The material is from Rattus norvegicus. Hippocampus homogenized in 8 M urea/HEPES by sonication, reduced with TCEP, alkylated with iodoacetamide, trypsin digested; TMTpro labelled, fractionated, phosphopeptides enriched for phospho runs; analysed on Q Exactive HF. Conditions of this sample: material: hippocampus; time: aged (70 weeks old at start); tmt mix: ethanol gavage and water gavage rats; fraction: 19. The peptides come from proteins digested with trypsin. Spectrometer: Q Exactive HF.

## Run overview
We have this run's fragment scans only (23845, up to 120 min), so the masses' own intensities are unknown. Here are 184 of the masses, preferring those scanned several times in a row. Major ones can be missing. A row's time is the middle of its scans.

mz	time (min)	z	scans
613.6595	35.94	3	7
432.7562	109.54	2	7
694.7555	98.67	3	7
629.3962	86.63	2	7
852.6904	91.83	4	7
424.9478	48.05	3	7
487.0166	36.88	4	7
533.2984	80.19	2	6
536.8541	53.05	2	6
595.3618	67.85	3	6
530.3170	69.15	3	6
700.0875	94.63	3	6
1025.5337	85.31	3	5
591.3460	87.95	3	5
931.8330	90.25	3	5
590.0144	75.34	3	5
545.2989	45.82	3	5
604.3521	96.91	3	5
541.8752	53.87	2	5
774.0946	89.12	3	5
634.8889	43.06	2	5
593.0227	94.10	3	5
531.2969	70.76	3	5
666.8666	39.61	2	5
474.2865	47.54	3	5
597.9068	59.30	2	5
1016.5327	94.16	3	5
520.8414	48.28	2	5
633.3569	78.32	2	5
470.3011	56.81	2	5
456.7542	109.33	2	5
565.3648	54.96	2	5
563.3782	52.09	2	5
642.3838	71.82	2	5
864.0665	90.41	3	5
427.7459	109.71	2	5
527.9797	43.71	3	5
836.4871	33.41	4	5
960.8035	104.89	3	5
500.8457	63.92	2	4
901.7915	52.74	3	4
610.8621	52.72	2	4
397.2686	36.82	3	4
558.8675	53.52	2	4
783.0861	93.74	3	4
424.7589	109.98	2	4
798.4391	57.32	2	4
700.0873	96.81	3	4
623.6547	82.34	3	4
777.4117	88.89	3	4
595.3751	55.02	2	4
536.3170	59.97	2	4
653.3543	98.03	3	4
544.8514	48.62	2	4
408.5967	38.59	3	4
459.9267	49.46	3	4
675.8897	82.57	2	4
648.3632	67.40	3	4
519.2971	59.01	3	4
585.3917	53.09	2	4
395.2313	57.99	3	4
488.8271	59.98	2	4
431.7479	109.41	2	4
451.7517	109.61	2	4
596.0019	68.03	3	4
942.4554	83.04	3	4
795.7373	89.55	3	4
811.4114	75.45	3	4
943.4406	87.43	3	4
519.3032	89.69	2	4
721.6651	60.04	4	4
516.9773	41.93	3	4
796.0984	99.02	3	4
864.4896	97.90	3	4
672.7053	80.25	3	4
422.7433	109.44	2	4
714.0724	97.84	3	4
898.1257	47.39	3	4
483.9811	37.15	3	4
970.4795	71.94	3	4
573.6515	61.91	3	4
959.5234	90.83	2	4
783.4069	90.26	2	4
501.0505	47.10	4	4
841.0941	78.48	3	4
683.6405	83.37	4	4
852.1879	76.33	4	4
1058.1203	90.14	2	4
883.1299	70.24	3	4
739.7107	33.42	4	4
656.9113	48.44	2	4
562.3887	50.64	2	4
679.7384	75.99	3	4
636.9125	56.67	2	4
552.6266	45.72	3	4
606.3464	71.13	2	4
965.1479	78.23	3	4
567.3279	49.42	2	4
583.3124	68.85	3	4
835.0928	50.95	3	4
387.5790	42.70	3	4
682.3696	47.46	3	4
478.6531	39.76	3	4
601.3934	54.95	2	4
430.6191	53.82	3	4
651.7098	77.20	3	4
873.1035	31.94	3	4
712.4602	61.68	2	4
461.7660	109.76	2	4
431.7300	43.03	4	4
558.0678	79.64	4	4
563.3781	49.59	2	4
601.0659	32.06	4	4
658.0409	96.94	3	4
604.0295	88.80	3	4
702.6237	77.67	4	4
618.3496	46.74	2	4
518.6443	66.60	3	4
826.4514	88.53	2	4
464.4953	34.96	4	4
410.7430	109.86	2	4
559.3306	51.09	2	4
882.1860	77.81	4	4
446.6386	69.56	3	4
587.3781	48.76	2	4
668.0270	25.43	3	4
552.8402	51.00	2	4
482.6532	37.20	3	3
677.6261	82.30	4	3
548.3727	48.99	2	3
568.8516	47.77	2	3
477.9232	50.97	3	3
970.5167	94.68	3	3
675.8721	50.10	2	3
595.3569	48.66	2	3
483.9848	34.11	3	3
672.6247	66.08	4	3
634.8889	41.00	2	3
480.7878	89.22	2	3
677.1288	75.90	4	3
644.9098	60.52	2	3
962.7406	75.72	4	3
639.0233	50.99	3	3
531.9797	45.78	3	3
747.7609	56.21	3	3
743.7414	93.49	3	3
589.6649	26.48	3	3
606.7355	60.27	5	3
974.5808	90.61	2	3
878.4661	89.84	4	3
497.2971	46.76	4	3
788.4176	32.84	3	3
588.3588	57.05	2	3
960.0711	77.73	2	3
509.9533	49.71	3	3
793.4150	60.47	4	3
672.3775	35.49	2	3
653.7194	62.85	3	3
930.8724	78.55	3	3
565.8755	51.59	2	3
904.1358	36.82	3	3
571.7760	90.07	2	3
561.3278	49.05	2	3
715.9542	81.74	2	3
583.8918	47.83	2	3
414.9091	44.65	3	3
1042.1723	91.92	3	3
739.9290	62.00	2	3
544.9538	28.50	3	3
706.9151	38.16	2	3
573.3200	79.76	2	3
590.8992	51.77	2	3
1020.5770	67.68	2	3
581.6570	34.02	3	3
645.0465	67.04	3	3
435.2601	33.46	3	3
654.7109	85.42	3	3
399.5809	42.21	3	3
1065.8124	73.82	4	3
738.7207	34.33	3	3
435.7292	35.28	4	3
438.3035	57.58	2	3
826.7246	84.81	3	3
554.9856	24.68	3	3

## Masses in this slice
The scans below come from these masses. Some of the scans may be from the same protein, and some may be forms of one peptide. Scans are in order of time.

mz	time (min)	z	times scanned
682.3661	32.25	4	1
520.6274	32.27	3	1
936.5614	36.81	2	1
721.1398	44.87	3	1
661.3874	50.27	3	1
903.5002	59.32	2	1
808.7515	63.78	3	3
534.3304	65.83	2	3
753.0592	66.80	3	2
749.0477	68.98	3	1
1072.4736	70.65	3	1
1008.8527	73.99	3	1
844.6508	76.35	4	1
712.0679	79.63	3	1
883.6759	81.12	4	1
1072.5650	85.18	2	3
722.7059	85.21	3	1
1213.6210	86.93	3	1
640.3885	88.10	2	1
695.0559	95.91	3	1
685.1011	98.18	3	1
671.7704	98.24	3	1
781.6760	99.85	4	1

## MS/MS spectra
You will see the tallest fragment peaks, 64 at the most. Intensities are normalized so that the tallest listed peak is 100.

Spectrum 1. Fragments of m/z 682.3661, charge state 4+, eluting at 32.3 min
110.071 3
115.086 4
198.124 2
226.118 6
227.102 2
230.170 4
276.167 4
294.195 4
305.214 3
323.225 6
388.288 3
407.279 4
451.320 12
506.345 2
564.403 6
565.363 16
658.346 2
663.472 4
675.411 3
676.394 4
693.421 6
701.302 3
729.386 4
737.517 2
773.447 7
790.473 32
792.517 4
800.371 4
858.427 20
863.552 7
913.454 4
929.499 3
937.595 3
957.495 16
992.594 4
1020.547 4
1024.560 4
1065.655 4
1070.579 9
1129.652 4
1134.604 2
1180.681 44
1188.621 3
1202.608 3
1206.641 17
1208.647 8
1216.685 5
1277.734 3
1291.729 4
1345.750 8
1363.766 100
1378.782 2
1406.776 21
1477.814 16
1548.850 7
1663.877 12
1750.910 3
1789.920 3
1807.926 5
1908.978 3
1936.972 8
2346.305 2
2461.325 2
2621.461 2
ID: (tmtpro)-K(tmtpro)AEQDPEAADSGEPQNK(tmtpro), high, 99%
From: Telomeric repeat-binding factor 2-interacting protein 1 (Terf2ip, Q5EAN7)
Assigned peaks: 451.320 y1 +K(tmtpro), 565.363 y2 +N, 693.421 y3 +Q, 790.473 y4 +P, 737.517 b1 +(tmtpro)-K(tmtpro), 937.595 b3 +AE, 1065.655 b4 +Q, 1180.681 b5 +D, 1277.734 b6 +P, 1406.776 b7 +E, 1477.814 b8 +A, 1548.850 b9 +A, 1663.877 b10 +D, 1750.910 b11 +S, 1807.926 b12 +G, 1936.972 b13 +E, 675.411 y3-H2O, 676.394 y3-NH3, 773.447 y4-NH3, 1789.920 b12-H2O, 1378.782 a7, 1908.978 a13, 305.214 cleaved tag

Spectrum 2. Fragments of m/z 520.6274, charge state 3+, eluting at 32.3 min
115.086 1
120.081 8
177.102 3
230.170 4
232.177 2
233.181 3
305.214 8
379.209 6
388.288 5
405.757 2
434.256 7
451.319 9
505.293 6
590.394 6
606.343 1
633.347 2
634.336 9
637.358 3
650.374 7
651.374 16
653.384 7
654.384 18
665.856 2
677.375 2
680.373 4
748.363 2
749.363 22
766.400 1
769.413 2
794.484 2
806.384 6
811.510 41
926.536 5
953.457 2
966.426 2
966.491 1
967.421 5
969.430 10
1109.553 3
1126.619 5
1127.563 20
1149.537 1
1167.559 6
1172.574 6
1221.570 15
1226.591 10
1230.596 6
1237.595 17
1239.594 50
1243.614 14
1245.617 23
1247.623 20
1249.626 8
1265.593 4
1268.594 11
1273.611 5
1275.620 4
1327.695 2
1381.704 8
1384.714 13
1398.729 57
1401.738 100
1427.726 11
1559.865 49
ID: (tmtpro)-EAEDGFRK(tmtpro), high, 99%
From: Protein kinase C and casein kinase substrate in neurons protein 1 (Pacsin1, Q9Z0W5) (or a close relative)
Assigned peaks: 451.319 y1 +K(tmtpro), 811.510 y4 +GFR, 926.536 y5 +D, 1126.619 y7 +AE, 434.256 b1 +(tmtpro)-E, 505.293 b2 +A, 634.336 b3 +E, 749.363 b4 +D, 806.384 b5 +G, 953.457 b6 +F, 1109.553 b7 +R, 590.394 y2-NH3, 794.484 y4-NH3, 606.343 a3, 1559.865 parent, 120.081 F immonium, 305.214 cleaved tag

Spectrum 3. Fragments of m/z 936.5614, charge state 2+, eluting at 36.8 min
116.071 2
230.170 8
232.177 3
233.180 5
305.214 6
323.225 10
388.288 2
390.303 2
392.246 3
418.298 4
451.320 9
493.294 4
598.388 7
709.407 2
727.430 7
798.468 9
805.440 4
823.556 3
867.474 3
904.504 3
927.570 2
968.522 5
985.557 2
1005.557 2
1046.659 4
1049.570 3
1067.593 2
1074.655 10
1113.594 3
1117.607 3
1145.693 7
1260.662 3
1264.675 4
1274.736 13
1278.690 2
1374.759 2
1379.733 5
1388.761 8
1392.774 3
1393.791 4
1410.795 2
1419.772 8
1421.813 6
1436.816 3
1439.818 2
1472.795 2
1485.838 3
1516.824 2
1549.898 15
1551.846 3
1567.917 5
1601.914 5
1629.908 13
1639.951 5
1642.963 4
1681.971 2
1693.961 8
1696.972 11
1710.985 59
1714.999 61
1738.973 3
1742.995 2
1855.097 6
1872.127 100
ID: no peptide assigned

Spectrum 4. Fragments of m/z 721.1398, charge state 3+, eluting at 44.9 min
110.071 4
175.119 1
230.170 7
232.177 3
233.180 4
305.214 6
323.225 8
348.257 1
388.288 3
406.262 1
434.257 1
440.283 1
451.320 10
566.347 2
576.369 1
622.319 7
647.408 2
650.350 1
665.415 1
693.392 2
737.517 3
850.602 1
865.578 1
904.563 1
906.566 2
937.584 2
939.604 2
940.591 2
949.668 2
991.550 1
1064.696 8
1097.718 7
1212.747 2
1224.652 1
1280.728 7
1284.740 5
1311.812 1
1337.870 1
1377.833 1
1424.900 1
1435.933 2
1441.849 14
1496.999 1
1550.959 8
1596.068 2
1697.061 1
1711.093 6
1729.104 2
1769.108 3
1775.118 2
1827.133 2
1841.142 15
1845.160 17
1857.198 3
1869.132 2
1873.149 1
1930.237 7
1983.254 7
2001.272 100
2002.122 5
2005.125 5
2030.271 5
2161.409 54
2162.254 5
ID: (tmtpro)-K(tmtpro)LVDK(tmtpro)VDK(tmtpro), fairly high, 90%
From: Protein kinase C and casein kinase substrate in neurons protein 1 (Pacsin1, Q9Z0W5)
Assigned peaks: 451.320 y1 +K(tmtpro), 566.347 y2 +D, 665.415 y3 +V, 1097.718 y4 +K(tmtpro), 1212.747 y5 +D, 1311.812 y6 +V, 1424.900 y7 +L, 737.517 b1 +(tmtpro)-K(tmtpro), 850.602 b2 +L, 949.668 b3 +V, 1064.696 b4 +D, 1496.999 b5 +K(tmtpro), 1596.068 b6 +V, 1711.093 b7 +D, 647.408 y3-H2O, 2161.409 parent, 305.214 cleaved tag

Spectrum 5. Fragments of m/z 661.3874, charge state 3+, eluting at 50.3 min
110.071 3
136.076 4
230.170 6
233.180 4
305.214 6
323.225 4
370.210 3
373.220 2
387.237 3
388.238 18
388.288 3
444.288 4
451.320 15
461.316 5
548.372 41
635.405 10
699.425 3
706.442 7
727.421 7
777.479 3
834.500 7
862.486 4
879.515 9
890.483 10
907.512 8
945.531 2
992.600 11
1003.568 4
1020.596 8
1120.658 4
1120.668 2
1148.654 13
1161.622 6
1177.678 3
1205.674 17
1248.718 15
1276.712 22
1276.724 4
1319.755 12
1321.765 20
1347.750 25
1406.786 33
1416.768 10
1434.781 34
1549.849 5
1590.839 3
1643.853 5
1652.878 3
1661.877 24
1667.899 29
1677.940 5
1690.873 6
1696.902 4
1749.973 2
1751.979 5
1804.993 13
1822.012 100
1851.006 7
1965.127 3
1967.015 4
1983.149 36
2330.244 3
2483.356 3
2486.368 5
ID: (tmtpro)-RPWYIQGAASPK(tmtpro), high, 99%
From: Voltage-dependent calcium channel subunit alpha-2/delta-1 (Cacna2d1, P54290)
Assigned peaks: 451.320 y1 +K(tmtpro), 548.372 y2 +P, 635.405 y3 +S, 706.442 y4 +A, 777.479 y5 +A, 834.500 y6 +G, 461.316 b1 +(tmtpro)-R, 907.512 b4 +PWY, 1020.596 b5 +I, 1148.654 b6 +Q, 1205.674 b7 +G, 1276.712 b8 +A, 1347.750 b9 +A, 1434.781 b10 +S, 945.531 y7-NH3, 1406.786 y10-H2O, 727.421 b3-NH3, 890.483 b4-NH3, 1003.568 b5-NH3, 1416.768 b10-H2O, 879.515 a4, 992.600 a5, 1120.658 a6, 1177.678 a7, 1248.718 a8, 1319.755 a9, 370.210 int(IQGA), 136.076 Y immonium, 305.214 cleaved tag

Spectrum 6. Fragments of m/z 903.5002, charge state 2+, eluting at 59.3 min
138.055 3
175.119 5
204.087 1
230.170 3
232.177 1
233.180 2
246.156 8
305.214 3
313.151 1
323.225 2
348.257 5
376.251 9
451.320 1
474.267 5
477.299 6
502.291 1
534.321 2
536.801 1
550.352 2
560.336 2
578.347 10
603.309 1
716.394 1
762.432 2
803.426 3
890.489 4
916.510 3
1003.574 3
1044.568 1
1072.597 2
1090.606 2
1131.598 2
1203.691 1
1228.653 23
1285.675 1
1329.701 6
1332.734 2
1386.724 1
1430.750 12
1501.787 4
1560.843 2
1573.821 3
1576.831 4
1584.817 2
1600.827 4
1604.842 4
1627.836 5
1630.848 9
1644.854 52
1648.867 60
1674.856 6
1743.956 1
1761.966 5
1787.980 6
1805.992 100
ID: (tmtpro)-ATTPSQLSIEVEAR, high, 99%
From: NHS-like 2 (Nhsl2, A0ABK0LAX7)
Assigned peaks: 175.119 y1 +R, 246.156 y2 +A, 474.267 y4 +VE, 603.309 y5 +E, 716.394 y6 +I, 803.426 y7 +S, 916.510 y8 +L, 1044.568 y9 +Q, 1131.598 y10 +S, 1228.653 y11 +P, 1329.701 y12 +T, 1430.750 y13 +T, 376.251 b1 +(tmtpro)-A, 477.299 b2 +T, 578.347 b3 +T, 762.432 b5 +PS, 890.489 b6 +Q, 1003.574 b7 +L, 1090.606 b8 +S, 1203.691 b9 +I, 1332.734 b10 +E, 1560.843 b12 +VE, 560.336 b3-H2O, 1072.597 b8-H2O, 348.257 a1, 550.352 a3, 1805.992 parent, 313.151 int(PSQ), 305.214 cleaved tag

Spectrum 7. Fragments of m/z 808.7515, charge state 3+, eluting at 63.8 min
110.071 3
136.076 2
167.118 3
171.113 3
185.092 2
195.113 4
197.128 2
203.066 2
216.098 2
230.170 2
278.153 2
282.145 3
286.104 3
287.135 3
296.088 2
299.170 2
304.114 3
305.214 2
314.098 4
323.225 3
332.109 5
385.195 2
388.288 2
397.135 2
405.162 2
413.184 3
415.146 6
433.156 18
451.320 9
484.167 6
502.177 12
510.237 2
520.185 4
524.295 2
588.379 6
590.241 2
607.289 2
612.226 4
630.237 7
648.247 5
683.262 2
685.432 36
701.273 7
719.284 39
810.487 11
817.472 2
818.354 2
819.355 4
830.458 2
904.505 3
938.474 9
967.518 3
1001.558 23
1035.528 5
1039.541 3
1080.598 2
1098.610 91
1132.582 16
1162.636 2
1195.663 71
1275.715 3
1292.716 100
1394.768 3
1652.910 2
ID: (ac)-SSDTSQAVITTPPPPSMPHK(tmtpro), fairly high, 90%
From: Gamma-adducin (Add3, Q62847)
Assigned peaks: 451.320 y1 +K(tmtpro), 588.379 y2 +H, 685.432 y3 +P, 332.109 b3 +(ac)-SSD, 433.156 b4 +T, 520.185 b5 +S, 648.247 b6 +Q, 719.284 b7 +A, 818.354 b8 +V, 314.098 b3-H2O, 415.146 b4-H2O, 502.177 b5-H2O, 630.237 b6-H2O, 701.273 b7-H2O, 304.114 a3, 405.162 a4, 282.145 int(PPS), 287.135 int(SQA), 299.170 int(QAV), 413.184 int(PPSM), 510.237 int(PPPSM), 607.289 int(PPPPSM), 110.071 H immonium, 305.214 cleaved tag

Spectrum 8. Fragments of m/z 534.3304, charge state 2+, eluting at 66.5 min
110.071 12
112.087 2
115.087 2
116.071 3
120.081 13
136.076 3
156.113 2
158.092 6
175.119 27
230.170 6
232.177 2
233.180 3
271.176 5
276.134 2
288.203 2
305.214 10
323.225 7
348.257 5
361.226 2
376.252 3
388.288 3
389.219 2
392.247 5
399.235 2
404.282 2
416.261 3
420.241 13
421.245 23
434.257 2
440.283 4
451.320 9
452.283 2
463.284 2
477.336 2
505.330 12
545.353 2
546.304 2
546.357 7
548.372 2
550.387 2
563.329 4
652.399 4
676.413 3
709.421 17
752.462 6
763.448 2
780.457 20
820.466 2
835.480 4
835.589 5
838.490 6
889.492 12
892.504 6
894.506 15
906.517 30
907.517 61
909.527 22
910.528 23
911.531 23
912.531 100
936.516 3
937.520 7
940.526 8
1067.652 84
ID: no peptide assigned

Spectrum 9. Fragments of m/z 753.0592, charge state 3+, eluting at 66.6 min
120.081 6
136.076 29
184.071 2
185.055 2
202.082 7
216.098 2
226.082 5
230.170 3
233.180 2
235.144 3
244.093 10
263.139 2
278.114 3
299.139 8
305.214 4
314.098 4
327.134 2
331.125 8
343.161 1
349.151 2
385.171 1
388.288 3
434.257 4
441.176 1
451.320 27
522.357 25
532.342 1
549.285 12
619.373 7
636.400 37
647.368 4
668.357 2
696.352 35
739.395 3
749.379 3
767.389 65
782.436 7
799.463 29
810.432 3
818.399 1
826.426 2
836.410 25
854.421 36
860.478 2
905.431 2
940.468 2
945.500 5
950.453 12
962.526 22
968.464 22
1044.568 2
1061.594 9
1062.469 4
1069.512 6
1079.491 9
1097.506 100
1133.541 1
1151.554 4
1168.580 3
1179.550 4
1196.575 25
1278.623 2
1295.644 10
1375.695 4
ID: (tmtpro)-EDFASNEVVYYNAK(tmtpro), high, 99%
From: Voltage-dependent calcium channel subunit alpha-2/delta-1 (Cacna2d1, P54290)
Assigned peaks: 451.320 y1 +K(tmtpro), 522.357 y2 +A, 636.400 y3 +N, 799.463 y4 +Y, 962.526 y5 +Y, 1061.594 y6 +V, 434.257 b1 +(tmtpro)-E, 549.285 b2 +D, 696.352 b3 +F, 767.389 b4 +A, 854.421 b5 +S, 968.464 b6 +N, 1097.506 b7 +E, 1196.575 b8 +V, 1295.644 b9 +V, 619.373 y3-NH3, 782.436 y4-NH3, 945.500 y5-NH3, 1044.568 y6-NH3, 749.379 b4-H2O, 836.410 b5-H2O, 950.453 b6-H2O, 1079.491 b7-H2O, 1179.550 b8-NH3, 1278.623 b9-NH3, 668.357 a3, 739.395 a4, 826.426 a5, 940.468 a6, 1069.512 a7, 1168.580 a8, 184.071 int(SN-H2O), 202.082 int(SN), 216.098 int(NE-CO), 226.082 int(NE-H2O), 235.144 int(VY-CO), 244.093 int(NE), 263.139 int(VY), 278.114 int(YN), 299.139 int(YY-CO), 327.134 int(YY), 331.125 int(SNE), 343.161 int(NEV), 349.151 int(YNA), 441.176 int(YYN), 120.081 F immonium, 136.076 Y immonium, 305.214 cleaved tag

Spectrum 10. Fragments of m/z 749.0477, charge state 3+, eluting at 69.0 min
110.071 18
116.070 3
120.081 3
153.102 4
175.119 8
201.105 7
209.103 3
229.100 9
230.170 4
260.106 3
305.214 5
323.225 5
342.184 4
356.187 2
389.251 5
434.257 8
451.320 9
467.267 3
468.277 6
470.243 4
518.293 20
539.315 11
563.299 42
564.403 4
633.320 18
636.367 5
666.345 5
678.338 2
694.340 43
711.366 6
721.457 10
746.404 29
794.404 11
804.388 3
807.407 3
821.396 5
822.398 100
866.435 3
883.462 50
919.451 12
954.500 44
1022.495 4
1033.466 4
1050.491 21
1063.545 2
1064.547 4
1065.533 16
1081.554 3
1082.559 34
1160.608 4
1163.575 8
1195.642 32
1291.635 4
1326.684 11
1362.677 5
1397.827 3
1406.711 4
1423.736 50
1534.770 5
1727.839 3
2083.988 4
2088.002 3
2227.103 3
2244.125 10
ID: (tmtpro)-EEMQPMLQAHLDELTR, high, 99%
From: Roundabout guidance receptor 2 (Robo2, F1M950)
Assigned peaks: 175.119 y1 +R, 389.251 y3 +LT, 518.293 y4 +E, 633.320 y5 +D, 746.404 y6 +L, 883.462 y7 +H, 954.500 y8 +A, 1082.559 y9 +Q, 1195.642 y10 +L, 1326.684 y11 +M, 1423.736 y12 +P, 434.257 b1 +(tmtpro)-E, 563.299 b2 +E, 694.340 b3 +M, 822.398 b4 +Q, 919.451 b5 +P, 1050.491 b6 +M, 1163.575 b7 +L, 1291.635 b8 +Q, 1362.677 b9 +A, 1727.839 b12 +HLD, 866.435 y7-NH3, 1064.547 y9-H2O, 1065.533 y9-NH3, 1406.711 y12-NH3, 1534.770 y13-NH3, 804.388 b4-H2O, 1033.466 b6-NH3, 666.345 a3, 794.404 a4, 1022.495 a6, 201.105 int(PM-CO), 209.103 int(AH), 229.100 int(PM), 260.106 int(MQ), 342.184 int(PML), 470.243 int(QPML), 678.338 int(PMLQAH), 110.071 H immonium, 305.214 cleaved tag

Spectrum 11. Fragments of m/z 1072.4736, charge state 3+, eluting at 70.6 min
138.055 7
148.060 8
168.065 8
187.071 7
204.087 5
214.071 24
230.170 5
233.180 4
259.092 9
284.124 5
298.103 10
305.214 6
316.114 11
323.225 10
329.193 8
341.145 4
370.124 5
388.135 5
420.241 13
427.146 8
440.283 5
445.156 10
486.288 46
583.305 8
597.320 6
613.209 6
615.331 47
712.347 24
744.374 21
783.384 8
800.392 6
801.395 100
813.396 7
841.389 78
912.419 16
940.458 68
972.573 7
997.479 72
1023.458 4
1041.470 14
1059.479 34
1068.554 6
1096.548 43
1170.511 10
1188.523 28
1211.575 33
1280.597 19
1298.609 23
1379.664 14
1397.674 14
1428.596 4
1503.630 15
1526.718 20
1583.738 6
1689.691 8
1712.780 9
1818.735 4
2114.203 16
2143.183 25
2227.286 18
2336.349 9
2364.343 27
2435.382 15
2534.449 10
ID: no reliable match

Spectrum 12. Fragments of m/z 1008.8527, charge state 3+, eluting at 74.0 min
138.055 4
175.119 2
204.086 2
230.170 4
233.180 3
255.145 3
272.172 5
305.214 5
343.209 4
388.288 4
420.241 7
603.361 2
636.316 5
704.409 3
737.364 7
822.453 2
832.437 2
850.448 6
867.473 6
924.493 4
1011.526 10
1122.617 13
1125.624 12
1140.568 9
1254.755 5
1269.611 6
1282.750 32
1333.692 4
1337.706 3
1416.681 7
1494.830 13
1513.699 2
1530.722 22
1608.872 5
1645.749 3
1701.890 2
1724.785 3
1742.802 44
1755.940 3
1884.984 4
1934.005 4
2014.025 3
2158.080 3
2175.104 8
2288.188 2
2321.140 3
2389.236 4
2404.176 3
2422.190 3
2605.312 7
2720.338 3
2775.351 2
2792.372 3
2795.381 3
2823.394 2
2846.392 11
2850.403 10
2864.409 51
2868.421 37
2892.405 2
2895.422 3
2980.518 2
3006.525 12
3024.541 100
ID: (tmtpro)-DSETLK(tmtpro)PDNFEESGYTFIAPR, high, 99%
From: Voltage-dependent calcium channel subunit alpha-2/delta-1 (Cacna2d1, P54290)
Assigned peaks: 175.119 y1 +R, 272.172 y2 +P, 343.209 y3 +A, 603.361 y5 +FI, 704.409 y6 +T, 867.473 y7 +Y, 924.493 y8 +G, 1011.526 y9 +S, 1140.568 y10 +E, 1269.611 y11 +E, 1416.681 y12 +F, 1530.722 y13 +N, 1645.749 y14 +D, 1742.802 y15 +P, 2175.104 y16 +K(tmtpro), 2288.188 y17 +L, 2389.236 y18 +T, 2605.312 y20 +SE, 420.241 b1 +(tmtpro)-D, 636.316 b3 +SE, 737.364 b4 +T, 850.448 b5 +L, 1282.750 b6 +K(tmtpro), 1494.830 b8 +PD, 1608.872 b9 +N, 1755.940 b10 +F, 1884.984 b11 +E, 2014.025 b12 +E, 2158.080 b14 +SG, 2321.140 b15 +Y, 2422.190 b16 +T, 255.145 y2-NH3, 1513.699 y13-NH3, 1724.785 y15-H2O, 832.437 b5-H2O, 2404.176 b16-H2O, 822.453 a5, 1254.755 a6, 3024.541 parent, 305.214 cleaved tag

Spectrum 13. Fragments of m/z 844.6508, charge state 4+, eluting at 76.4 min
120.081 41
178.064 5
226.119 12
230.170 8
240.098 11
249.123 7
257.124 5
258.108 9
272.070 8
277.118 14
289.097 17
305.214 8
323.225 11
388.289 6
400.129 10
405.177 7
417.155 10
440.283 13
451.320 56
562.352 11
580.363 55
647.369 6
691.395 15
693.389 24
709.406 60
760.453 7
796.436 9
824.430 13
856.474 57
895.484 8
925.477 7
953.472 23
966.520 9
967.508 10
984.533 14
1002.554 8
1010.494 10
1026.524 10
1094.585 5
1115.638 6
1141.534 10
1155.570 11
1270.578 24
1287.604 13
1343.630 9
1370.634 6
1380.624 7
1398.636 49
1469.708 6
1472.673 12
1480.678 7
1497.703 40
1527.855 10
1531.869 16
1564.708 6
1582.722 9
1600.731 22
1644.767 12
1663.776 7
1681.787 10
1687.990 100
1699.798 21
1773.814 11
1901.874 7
ID: (tmtpro)-TTPQYMEGMEQVFEQC(cam)QQFEEK(tmtpro), high, 99%
From: Protein kinase C and casein kinase substrate in neurons protein 1 (Pacsin1, Q9Z0W5)
Assigned peaks: 451.320 y1 +K(tmtpro), 580.363 y2 +E, 709.406 y3 +E, 856.474 y4 +F, 984.533 y5 +Q, 895.484 b5, 1026.524 b6 +M, 1155.570 b7 +E, 1343.630 b9 +GM, 1472.673 b10 +E, 1600.731 b11 +Q, 1699.798 b12 +V, 562.352 y2-H2O, 691.395 y3-H2O, 966.520 y5-H2O, 967.508 y5-NH3, 1094.585 y6-H2O, 1582.722 b11-H2O, 1681.787 b12-H2O, 226.119 int(PQ), 240.098 int(EQ-H2O), 249.123 int(FE-CO), 257.124 int(QQ), 258.108 int(EQ), 277.118 int(FE), 289.097 int(QC(cam)), 405.177 int(FEQ), 417.155 int(QC(cam)Q), 120.081 F immonium, 305.214 cleaved tag

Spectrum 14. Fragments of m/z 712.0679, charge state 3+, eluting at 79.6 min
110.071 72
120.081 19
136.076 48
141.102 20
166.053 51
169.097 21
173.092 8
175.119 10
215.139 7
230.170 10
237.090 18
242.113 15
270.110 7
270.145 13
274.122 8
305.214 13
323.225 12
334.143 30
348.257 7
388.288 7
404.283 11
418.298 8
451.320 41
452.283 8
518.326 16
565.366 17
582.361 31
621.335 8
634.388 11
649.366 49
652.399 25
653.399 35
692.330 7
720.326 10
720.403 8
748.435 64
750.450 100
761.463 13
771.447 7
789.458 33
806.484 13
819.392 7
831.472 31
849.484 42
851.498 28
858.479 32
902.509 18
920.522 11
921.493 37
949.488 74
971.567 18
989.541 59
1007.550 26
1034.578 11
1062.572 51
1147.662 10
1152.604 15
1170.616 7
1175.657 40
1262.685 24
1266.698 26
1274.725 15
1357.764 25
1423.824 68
ID: (tmtpro)-VNMVTASYITPAMK(tmtpro), high, 99%
From: Alpha-aminoadipic semialdehyde synthase, mitochondrial (Aass, A2VCW9)
Assigned peaks: 451.320 y1 +K(tmtpro), 582.361 y2 +M, 653.399 y3 +A, 750.450 y4 +P, 851.498 y5 +T, 404.283 b1 +(tmtpro)-V, 518.326 b2 +N, 649.366 b3 +M, 748.435 b4 +V, 849.484 b5 +T, 920.522 b6 +A, 1007.550 b7 +S, 1170.616 b8 +Y, 831.472 b5-H2O, 902.509 b6-H2O, 989.541 b7-H2O, 1152.604 b8-H2O, 141.102 int(PA-CO), 169.097 int(PA), 173.092 int(TA), 215.139 int(IT), 270.145 int(TPA), 136.076 Y immonium, 305.214 cleaved tag

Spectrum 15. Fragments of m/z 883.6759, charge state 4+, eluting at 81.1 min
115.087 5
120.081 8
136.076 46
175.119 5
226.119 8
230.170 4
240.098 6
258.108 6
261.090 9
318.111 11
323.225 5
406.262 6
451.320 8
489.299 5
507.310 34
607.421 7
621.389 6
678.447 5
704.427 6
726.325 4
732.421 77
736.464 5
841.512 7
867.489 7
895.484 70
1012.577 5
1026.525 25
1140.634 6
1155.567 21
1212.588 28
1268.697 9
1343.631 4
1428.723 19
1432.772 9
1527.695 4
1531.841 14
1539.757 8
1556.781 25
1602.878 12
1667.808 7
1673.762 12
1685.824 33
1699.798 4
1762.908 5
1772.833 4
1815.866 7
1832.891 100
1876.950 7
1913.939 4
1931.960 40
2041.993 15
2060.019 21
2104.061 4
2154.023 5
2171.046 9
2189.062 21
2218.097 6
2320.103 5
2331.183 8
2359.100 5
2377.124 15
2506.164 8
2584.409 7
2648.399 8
Against scan 13, this peptide measures about 156.10 Da heavier. Shared peaks include that scan's b5, b6, b7, b9 and b12. Shifted by that mass: that scan's y1 to 607.421 (y2 here), y2 to 736.464 (y3 here), y4 to 1012.577 (y5 here), y5 to 1140.634 (y6 here).
ID: (tmtpro)-TTPQYMEGMEQVFEQC(cam)QQFEEK(tmtpro)R, high, 99%
From: Protein kinase C and casein kinase substrate in neurons protein 1 (Pacsin1, Q9Z0W5)
Assigned peaks: 175.119 y1 +R, 607.421 y2 +K(tmtpro), 736.464 y3 +E, 1012.577 y5 +FE, 1140.634 y6 +Q, 1268.697 y7 +Q, 1428.723 y8 +C(cam), 1556.781 y9 +Q, 1685.824 y10 +E, 1832.891 y11 +F, 1931.960 y12 +V, 2060.019 y13 +Q, 2189.062 y14 +E, 2320.103 y15 +M, 2377.124 y16 +G, 2506.164 y17 +E, 406.262 b1 +(tmtpro)-T, 507.310 b2 +T, 732.421 b4 +PQ, 895.484 b5 +Y, 1026.525 b6 +M, 1155.567 b7 +E, 1212.588 b8 +G, 1343.631 b9 +M, 1699.798 b12 +EQV, 1539.757 y9-NH3, 1667.808 y10-H2O, 1815.866 y11-NH3, 1913.939 y12-H2O, 2041.993 y13-H2O, 2171.046 y14-H2O, 2359.100 y16-H2O, 489.299 b2-H2O, 704.427 a4, 867.489 a5, 226.119 int(PQ), 240.098 int(EQ-H2O), 258.108 int(EQ), 261.090 int(ME), 318.111 int(MEG), 120.081 F immonium, 136.076 Y immonium

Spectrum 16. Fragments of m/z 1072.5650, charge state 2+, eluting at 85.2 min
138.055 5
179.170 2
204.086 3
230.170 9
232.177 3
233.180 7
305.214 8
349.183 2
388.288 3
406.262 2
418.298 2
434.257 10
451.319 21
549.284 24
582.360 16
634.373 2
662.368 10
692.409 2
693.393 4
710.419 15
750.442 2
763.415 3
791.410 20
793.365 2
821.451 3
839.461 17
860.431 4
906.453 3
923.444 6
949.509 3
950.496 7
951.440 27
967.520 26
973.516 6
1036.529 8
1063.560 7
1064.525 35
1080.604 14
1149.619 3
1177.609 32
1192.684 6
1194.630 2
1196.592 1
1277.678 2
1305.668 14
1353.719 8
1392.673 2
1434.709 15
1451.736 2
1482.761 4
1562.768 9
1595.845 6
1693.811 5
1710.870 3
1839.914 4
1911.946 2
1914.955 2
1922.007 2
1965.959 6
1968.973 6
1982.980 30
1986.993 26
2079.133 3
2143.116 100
ID: (tmtpro)-EDLEC(cam)LIQEQMK(tmtpro), high, 99%
From: Gamma-adducin (Add3, Q62847)
Assigned peaks: 451.319 y1 +K(tmtpro), 582.360 y2 +M, 710.419 y3 +Q, 839.461 y4 +E, 967.520 y5 +Q, 1080.604 y6 +I, 1353.719 y8 +C(cam)L, 1482.761 y9 +E, 1595.845 y10 +L, 1710.870 y11 +D, 434.257 b1 +(tmtpro)-E, 549.284 b2 +D, 662.368 b3 +L, 791.410 b4 +E, 951.440 b5 +C(cam), 1064.525 b6 +L, 1177.609 b7 +I, 1305.668 b8 +Q, 1434.709 b9 +E, 1562.768 b10 +Q, 1693.811 b11 +M, 692.409 y3-H2O, 693.393 y3-NH3, 821.451 y4-H2O, 949.509 y5-H2O, 950.496 y5-NH3, 406.262 a1, 634.373 a3, 763.415 a4, 923.444 a5, 1036.529 a6, 1149.619 a7, 1277.678 a8, 1063.560 parent-H2O++, 305.214 cleaved tag

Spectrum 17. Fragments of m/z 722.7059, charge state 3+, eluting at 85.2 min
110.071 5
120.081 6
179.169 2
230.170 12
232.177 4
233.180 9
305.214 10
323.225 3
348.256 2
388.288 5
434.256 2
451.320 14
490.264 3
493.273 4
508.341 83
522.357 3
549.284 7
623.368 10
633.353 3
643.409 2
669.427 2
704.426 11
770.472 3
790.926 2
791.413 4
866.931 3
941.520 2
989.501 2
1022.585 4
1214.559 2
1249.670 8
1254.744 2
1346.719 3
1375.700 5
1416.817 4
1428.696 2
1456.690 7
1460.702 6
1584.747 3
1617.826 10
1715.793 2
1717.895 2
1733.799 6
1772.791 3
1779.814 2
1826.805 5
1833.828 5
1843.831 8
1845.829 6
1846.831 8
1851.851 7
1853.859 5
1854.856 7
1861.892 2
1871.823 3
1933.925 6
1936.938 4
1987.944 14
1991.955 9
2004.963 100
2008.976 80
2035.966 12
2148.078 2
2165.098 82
ID: (tmtpro)-EDLEC(cam)LIQEQMK(tmtpro) + a sodium ion in place of a proton (+21.982 Da) (site open), low, 40%
From: Gamma-adducin (Add3, Q62847), if the peptide is right
Assigned peaks: 451.320 y1 +K(tmtpro), 989.501 y5, 1375.700 y8 +C(cam)LI, 1617.826 y10 +LE, 866.931 y11++ +D, 434.256 b1 +(tmtpro)-E, 549.284 b2 +D, 791.413 b4 +LE, 1456.690 b9, 1584.747 b10 +Q, 1715.793 b11 +M, 1428.696 a9, 305.214 cleaved tag

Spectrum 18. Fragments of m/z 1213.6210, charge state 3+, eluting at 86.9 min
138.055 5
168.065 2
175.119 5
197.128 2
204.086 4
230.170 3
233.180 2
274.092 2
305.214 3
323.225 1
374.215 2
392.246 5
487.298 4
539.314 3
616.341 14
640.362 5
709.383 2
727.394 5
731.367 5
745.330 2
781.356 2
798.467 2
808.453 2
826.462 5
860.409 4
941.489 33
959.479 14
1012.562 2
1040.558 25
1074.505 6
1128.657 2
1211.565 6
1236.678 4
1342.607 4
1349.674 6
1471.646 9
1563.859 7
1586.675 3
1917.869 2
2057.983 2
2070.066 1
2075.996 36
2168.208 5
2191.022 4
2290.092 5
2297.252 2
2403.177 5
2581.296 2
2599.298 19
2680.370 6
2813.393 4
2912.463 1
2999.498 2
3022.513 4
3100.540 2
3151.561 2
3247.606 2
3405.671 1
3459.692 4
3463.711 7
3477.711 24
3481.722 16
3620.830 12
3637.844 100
ID: (tmtpro)-SFTSVDVPVIVN(deam)GK(tmtpro)DEMHDVEDELAQR, high, 99%
From: Gamma-adducin (Add3, Q62847)
Assigned peaks: 175.119 y1 +R, 374.215 y3 +AQ, 487.298 y4 +L, 616.341 y5 +E, 731.367 y6 +D, 860.409 y7 +E, 959.479 y8 +V, 1074.505 y9 +D, 1211.565 y10 +H, 1342.607 y11 +M, 1471.646 y12 +E, 1586.675 y13 +D, 2075.996 y15 +GK(tmtpro), 2191.022 y16 +N(deam), 2290.092 y17 +V, 2403.177 y18 +I, 2599.298 y20 +PV, 2813.393 y22 +DV, 2912.463 y23 +V, 2999.498 y24 +S, 3100.540 y25 +T, 3247.606 y26 +F, 392.246 b1 +(tmtpro)-S, 539.314 b2 +F, 640.362 b3 +T, 727.394 b4 +S, 826.462 b5 +V, 941.489 b6 +D, 1040.558 b7 +V, 1236.678 b9 +PV, 1563.859 b12 +IVN(deam), 2168.208 b15 +GK(tmtpro)D, 2297.252 b16 +E, 2680.370 b19 +MHD, 2057.983 y15-H2O, 2581.296 y20-H2O, 709.383 b4-H2O, 808.453 b5-H2O, 798.467 a5, 1012.562 a7, 197.128 int(VP), 305.214 cleaved tag

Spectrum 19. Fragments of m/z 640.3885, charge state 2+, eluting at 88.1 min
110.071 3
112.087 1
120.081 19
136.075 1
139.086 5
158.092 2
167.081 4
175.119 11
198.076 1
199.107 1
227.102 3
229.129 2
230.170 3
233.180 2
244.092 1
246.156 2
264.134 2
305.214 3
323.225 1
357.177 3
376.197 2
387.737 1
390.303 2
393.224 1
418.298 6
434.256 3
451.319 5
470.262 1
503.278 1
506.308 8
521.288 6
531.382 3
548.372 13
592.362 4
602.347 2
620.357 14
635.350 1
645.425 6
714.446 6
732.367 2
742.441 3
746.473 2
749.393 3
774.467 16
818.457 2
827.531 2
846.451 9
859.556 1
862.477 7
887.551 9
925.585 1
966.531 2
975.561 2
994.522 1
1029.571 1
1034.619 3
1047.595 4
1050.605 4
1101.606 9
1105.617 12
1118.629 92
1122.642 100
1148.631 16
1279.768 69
ID: (tmtpro)-LLNELFAR, high, 99%
From: Adenylate cyclase type 3 (Adcy3, P21932)
Assigned peaks: 175.119 y1 +R, 246.156 y2 +A, 393.224 y3 +F, 506.308 y4 +L, 635.350 y5 +E, 749.393 y6 +N, 862.477 y7 +L, 418.298 b1 +(tmtpro)-L, 531.382 b2 +L, 645.425 b3 +N, 774.467 b4 +E, 887.551 b5 +L, 1034.619 b6 +F, 158.092 y1-NH3, 229.129 y2-NH3, 376.197 y3-NH3, 732.367 y6-NH3, 390.303 a1, 746.473 a4, 859.556 a5, 1279.768 parent, 357.177 int(LNE), 470.262 int(LNEL), 112.087 R-NH3 immonium, 120.081 F immonium, 305.214 cleaved tag

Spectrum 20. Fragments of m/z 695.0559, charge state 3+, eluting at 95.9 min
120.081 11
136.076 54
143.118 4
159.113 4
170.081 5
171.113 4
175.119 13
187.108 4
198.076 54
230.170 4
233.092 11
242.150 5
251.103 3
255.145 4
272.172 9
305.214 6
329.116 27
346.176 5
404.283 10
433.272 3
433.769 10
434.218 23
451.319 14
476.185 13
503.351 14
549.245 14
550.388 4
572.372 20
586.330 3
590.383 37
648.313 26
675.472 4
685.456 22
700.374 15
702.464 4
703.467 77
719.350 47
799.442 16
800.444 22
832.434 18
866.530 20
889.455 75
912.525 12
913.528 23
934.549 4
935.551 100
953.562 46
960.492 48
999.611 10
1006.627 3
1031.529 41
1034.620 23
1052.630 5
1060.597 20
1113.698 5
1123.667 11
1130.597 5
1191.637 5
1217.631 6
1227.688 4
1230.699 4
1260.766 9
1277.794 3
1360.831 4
ID: (tmtpro)-VVSLYSVAAGLAVDC(cam)VR, high, 99%
From: Bcl-2-related ovarian killer protein (Bok, Q792S6)
Assigned peaks: 175.119 y1 +R, 434.218 y3 +C(cam)V, 549.245 y4 +D, 648.313 y5 +V, 719.350 y6 +A, 832.434 y7 +L, 889.455 y8 +G, 960.492 y9 +A, 1031.529 y10 +A, 1130.597 y11 +V, 1217.631 y12 +S, 404.283 b1 +(tmtpro)-V, 503.351 b2 +V, 590.383 b3 +S, 703.467 b4 +L, 866.530 b5 +Y, 953.562 b6 +S, 1052.630 b7 +V, 1123.667 b8 +A, 572.372 b3-H2O, 685.456 b4-H2O, 935.551 b6-H2O, 1034.620 b7-H2O, 675.472 a4, 143.118 int(VA-CO), 159.113 int(VS-CO), 171.113 int(VA), 187.108 int(VS), 233.092 int(YS-H2O), 242.150 int(VAA), 251.103 int(YS), 136.076 Y immonium, 305.214 cleaved tag

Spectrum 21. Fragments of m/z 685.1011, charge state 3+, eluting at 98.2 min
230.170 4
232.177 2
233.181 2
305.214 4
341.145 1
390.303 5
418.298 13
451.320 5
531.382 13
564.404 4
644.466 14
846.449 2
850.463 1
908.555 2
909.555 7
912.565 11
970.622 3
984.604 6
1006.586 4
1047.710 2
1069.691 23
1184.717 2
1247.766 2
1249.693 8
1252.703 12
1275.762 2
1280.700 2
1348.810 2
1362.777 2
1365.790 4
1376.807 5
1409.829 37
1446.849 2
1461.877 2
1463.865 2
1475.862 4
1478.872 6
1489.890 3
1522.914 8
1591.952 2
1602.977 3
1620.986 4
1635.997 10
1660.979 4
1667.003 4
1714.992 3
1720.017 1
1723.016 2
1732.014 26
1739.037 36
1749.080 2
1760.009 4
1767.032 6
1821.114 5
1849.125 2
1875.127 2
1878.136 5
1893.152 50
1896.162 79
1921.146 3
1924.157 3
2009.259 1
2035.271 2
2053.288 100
ID: (tmtpro)-IIIPQDVGLTILK(tmtpro) with a sodium ion in place of a proton (+21.982 Da); the site is not settled, fairly high, 90%
From: Heat shock 70 kDa protein 12A (Hspa12a, A0A8I6A691)
Assigned peaks: 451.320 y1 +K(tmtpro), 564.404 y2 +L, 1047.710 y7, 1184.717 y8 +D(na), 1409.829 y10 +PQ, 1522.914 y11 +I, 1635.997 y12 +I, 418.298 b1 +(tmtpro)-I, 531.382 b2 +I, 644.466 b3 +I, 1006.586 b6 +PQD(na), 1275.762 b9 +VGL, 1376.807 b10 +T, 1489.890 b11 +I, 1602.977 b12 +L, 390.303 a1, 1247.766 a9, 1348.810 a10, 2053.288 parent, 305.214 cleaved tag

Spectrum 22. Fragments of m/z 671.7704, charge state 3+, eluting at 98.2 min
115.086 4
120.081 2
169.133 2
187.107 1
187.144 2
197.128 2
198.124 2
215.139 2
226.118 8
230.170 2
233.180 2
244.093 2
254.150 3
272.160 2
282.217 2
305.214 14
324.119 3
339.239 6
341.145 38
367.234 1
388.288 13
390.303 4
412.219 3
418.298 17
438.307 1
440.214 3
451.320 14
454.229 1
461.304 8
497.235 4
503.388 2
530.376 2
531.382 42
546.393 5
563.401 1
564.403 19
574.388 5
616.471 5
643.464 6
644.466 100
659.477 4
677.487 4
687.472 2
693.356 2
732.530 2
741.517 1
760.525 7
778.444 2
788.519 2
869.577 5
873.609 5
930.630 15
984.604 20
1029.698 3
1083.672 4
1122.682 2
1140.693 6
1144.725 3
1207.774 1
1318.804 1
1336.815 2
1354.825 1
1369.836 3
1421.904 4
Relative to scan 21, the neutral mass is about 39.99 Da lighter. Shared peaks include scan 21's b1, b2, b3, y1 and y2. Shifted by that mass: scan 21's b10 to 1336.815, y8 to 1144.725, y10 to 1369.836.
ID: (tmtpro)-IIIPQDVGLT(-h2o)ILK(tmtpro), fairly high, 90%
From: Heat shock 70 kDa protein 12A (Hspa12a, A0A8I6A691)
Assigned peaks: 451.320 y1 +K(tmtpro), 564.403 y2 +L, 677.487 y3 +I, 760.525 y4 +T(-h2o), 873.609 y5 +L, 930.630 y6 +G, 1029.698 y7 +V, 1144.725 y8 +D, 1369.836 y10 +PQ, 418.298 b1 +(tmtpro)-I, 531.382 b2 +I, 644.466 b3 +I, 741.517 b4 +P, 869.577 b5 +Q, 984.604 b6 +D, 1083.672 b7 +V, 1140.693 b8 +G, 1336.815 b10 +LT(-h2o), 546.393 y2-H2O, 659.477 y3-H2O, 1122.682 b8-H2O, 1318.804 b10-H2O, 390.303 a1, 503.388 a2, 616.471 a3, 169.133 int(LT(-h2o)-CO), 197.128 int(LT(-h2o)), 198.124 int(PQ-CO), 226.118 int(PQ), 244.093 int(QD), 254.150 int(GLT(-h2o)), 341.145 int(PQD), 367.234 int(GLT(-h2o)I), 440.214 int(PQDV), 454.229 int(IPQD), 497.235 int(PQDVG), 305.214 cleaved tag

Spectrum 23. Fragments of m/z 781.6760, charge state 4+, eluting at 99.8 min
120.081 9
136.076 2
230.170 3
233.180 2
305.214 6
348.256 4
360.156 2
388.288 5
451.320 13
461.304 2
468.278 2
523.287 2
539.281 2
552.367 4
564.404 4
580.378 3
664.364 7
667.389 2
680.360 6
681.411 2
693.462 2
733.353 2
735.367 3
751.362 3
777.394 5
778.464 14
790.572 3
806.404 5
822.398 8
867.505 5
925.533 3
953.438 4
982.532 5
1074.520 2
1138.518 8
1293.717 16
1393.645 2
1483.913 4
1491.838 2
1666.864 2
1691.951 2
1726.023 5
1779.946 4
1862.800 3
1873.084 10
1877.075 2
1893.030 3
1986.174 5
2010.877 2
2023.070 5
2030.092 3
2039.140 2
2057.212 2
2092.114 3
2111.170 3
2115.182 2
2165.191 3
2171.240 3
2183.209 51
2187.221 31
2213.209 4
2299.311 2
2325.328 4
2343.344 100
ID: (tmtpro)-M(ox)SPDAMNALFK(tmtpro)PTIDSIIEHLR, fairly high, 85%; (tmtpro)-MSPDAM(ox)NALFK(tmtpro)PTIDSIIEHLR, very low, 15%
From: Heat shock 70 kDa protein 12A (Hspa12a, A0A8I6A691)
Assigned peaks for the first candidate: 667.389 y5, 867.505 y7 +SI, 982.532 y8 +D, 1293.717 y11 +PTI, 1726.023 y12 +K(tmtpro), 1873.084 y13 +F, 1986.174 y14 +L, 2057.212 y15 +A, 2171.240 y16 +N, 539.281 b2 +(tmtpro)-M(ox)S, 751.362 b4 +PD, 822.398 b5 +A, 953.438 b6 +M, 1138.518 b8 +NA, 733.353 b4-H2O, 1074.520 b8-CH4SO, 693.462 int(LFK(tmtpro)), 120.081 F immonium, 305.214 cleaved tag

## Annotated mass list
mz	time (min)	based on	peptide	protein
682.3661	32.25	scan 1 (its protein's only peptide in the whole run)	(tmtpro)-K(tmtpro)AEQDPEAADSGEPQNK(tmtpro)	Terf2ip (rests on one peptide)
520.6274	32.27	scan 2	(tmtpro)-EAEDGFRK(tmtpro)	Pacsin1 (or a close relative)
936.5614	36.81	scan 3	unlabelled	-
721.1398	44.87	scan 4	(tmtpro)-K(tmtpro)LVDK(tmtpro)VDK(tmtpro)	Pacsin1
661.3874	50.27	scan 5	(tmtpro)-RPWYIQGAASPK(tmtpro)	Cacna2d1
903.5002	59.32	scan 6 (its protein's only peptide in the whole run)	(tmtpro)-ATTPSQLSIEVEAR	Nhsl2 (rests on one peptide)
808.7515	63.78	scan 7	(ac)-SSDTSQAVITTPPPPSMPHK(tmtpro)	Add3
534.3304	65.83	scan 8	unlabelled	-
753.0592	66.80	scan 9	(tmtpro)-EDFASNEVVYYNAK(tmtpro)	Cacna2d1
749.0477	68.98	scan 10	(tmtpro)-EEMQPMLQAHLDELTR	Robo2
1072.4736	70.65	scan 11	unlabelled	-
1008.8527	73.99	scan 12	(tmtpro)-DSETLK(tmtpro)PDNFEESGYTFIAPR	Cacna2d1
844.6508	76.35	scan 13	(tmtpro)-TTPQYMEGMEQVFEQC(cam)QQFEEK(tmtpro)	Pacsin1
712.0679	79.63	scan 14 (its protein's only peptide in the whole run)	(tmtpro)-VNMVTASYITPAMK(tmtpro)	Aass (rests on one peptide)
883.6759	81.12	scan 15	(tmtpro)-TTPQYMEGMEQVFEQC(cam)QQFEEK(tmtpro)R	Pacsin1
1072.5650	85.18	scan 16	(tmtpro)-EDLEC(cam)LIQEQMK(tmtpro)	Add3
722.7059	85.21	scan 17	(tmtpro)-EDLEC(cam)LIQEQMK(tmtpro) and a sodium ion in place of a proton (+21.982 Da), position not fixed by the fragments (only a guess)	Add3, if the peptide is right
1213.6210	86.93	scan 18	(tmtpro)-SFTSVDVPVIVN(deam)GK(tmtpro)DEMHDVEDELAQR	Add3
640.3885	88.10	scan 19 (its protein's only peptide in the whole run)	(tmtpro)-LLNELFAR	Adcy3 (rests on one peptide)
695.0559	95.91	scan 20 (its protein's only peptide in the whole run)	(tmtpro)-VVSLYSVAAGLAVDC(cam)VR	Bok (rests on one peptide)
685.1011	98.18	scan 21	(tmtpro)-IIIPQDVGLTILK(tmtpro) + a sodium ion in place of a proton (+21.982 Da) (site open)	Hspa12a
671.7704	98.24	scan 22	(tmtpro)-IIIPQDVGLT(-h2o)ILK(tmtpro)	Hspa12a
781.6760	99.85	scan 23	(tmtpro)-M(ox)SPDAMNALFK(tmtpro)PTIDSIIEHLR (site uncertain)	Hspa12a

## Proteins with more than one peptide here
- Scans 2, 4, 13 and 15: 4 peptides of Protein kinase C and casein kinase substrate in neurons protein 1 (Pacsin1, Q9Z0W5). These scans cover residues 131-138, 187-194 and 216-238 of its 441 residues. 1 of the peptides could also come from a close relative.
- Scans 5, 9 and 12: 3 peptides of Voltage-dependent calcium channel subunit alpha-2/delta-1 (Cacna2d1, P54290). These scans cover residues 115-128, 240-251 and 632-652 of its 1091 residues.
- Scans 7, 16 and 18: 3 peptides of Gamma-adducin (Add3, Q62847). These scans cover residues 2-21, 69-80 and 618-644 of its 705 residues. Scan 17 may belong here too.
- Scans 21, 22 and 23: 2 peptides of Heat shock 70 kDa protein 12A (Hspa12a, A0A8I6A691). These scans cover residues 459-480 and 520-532 of its 691 residues.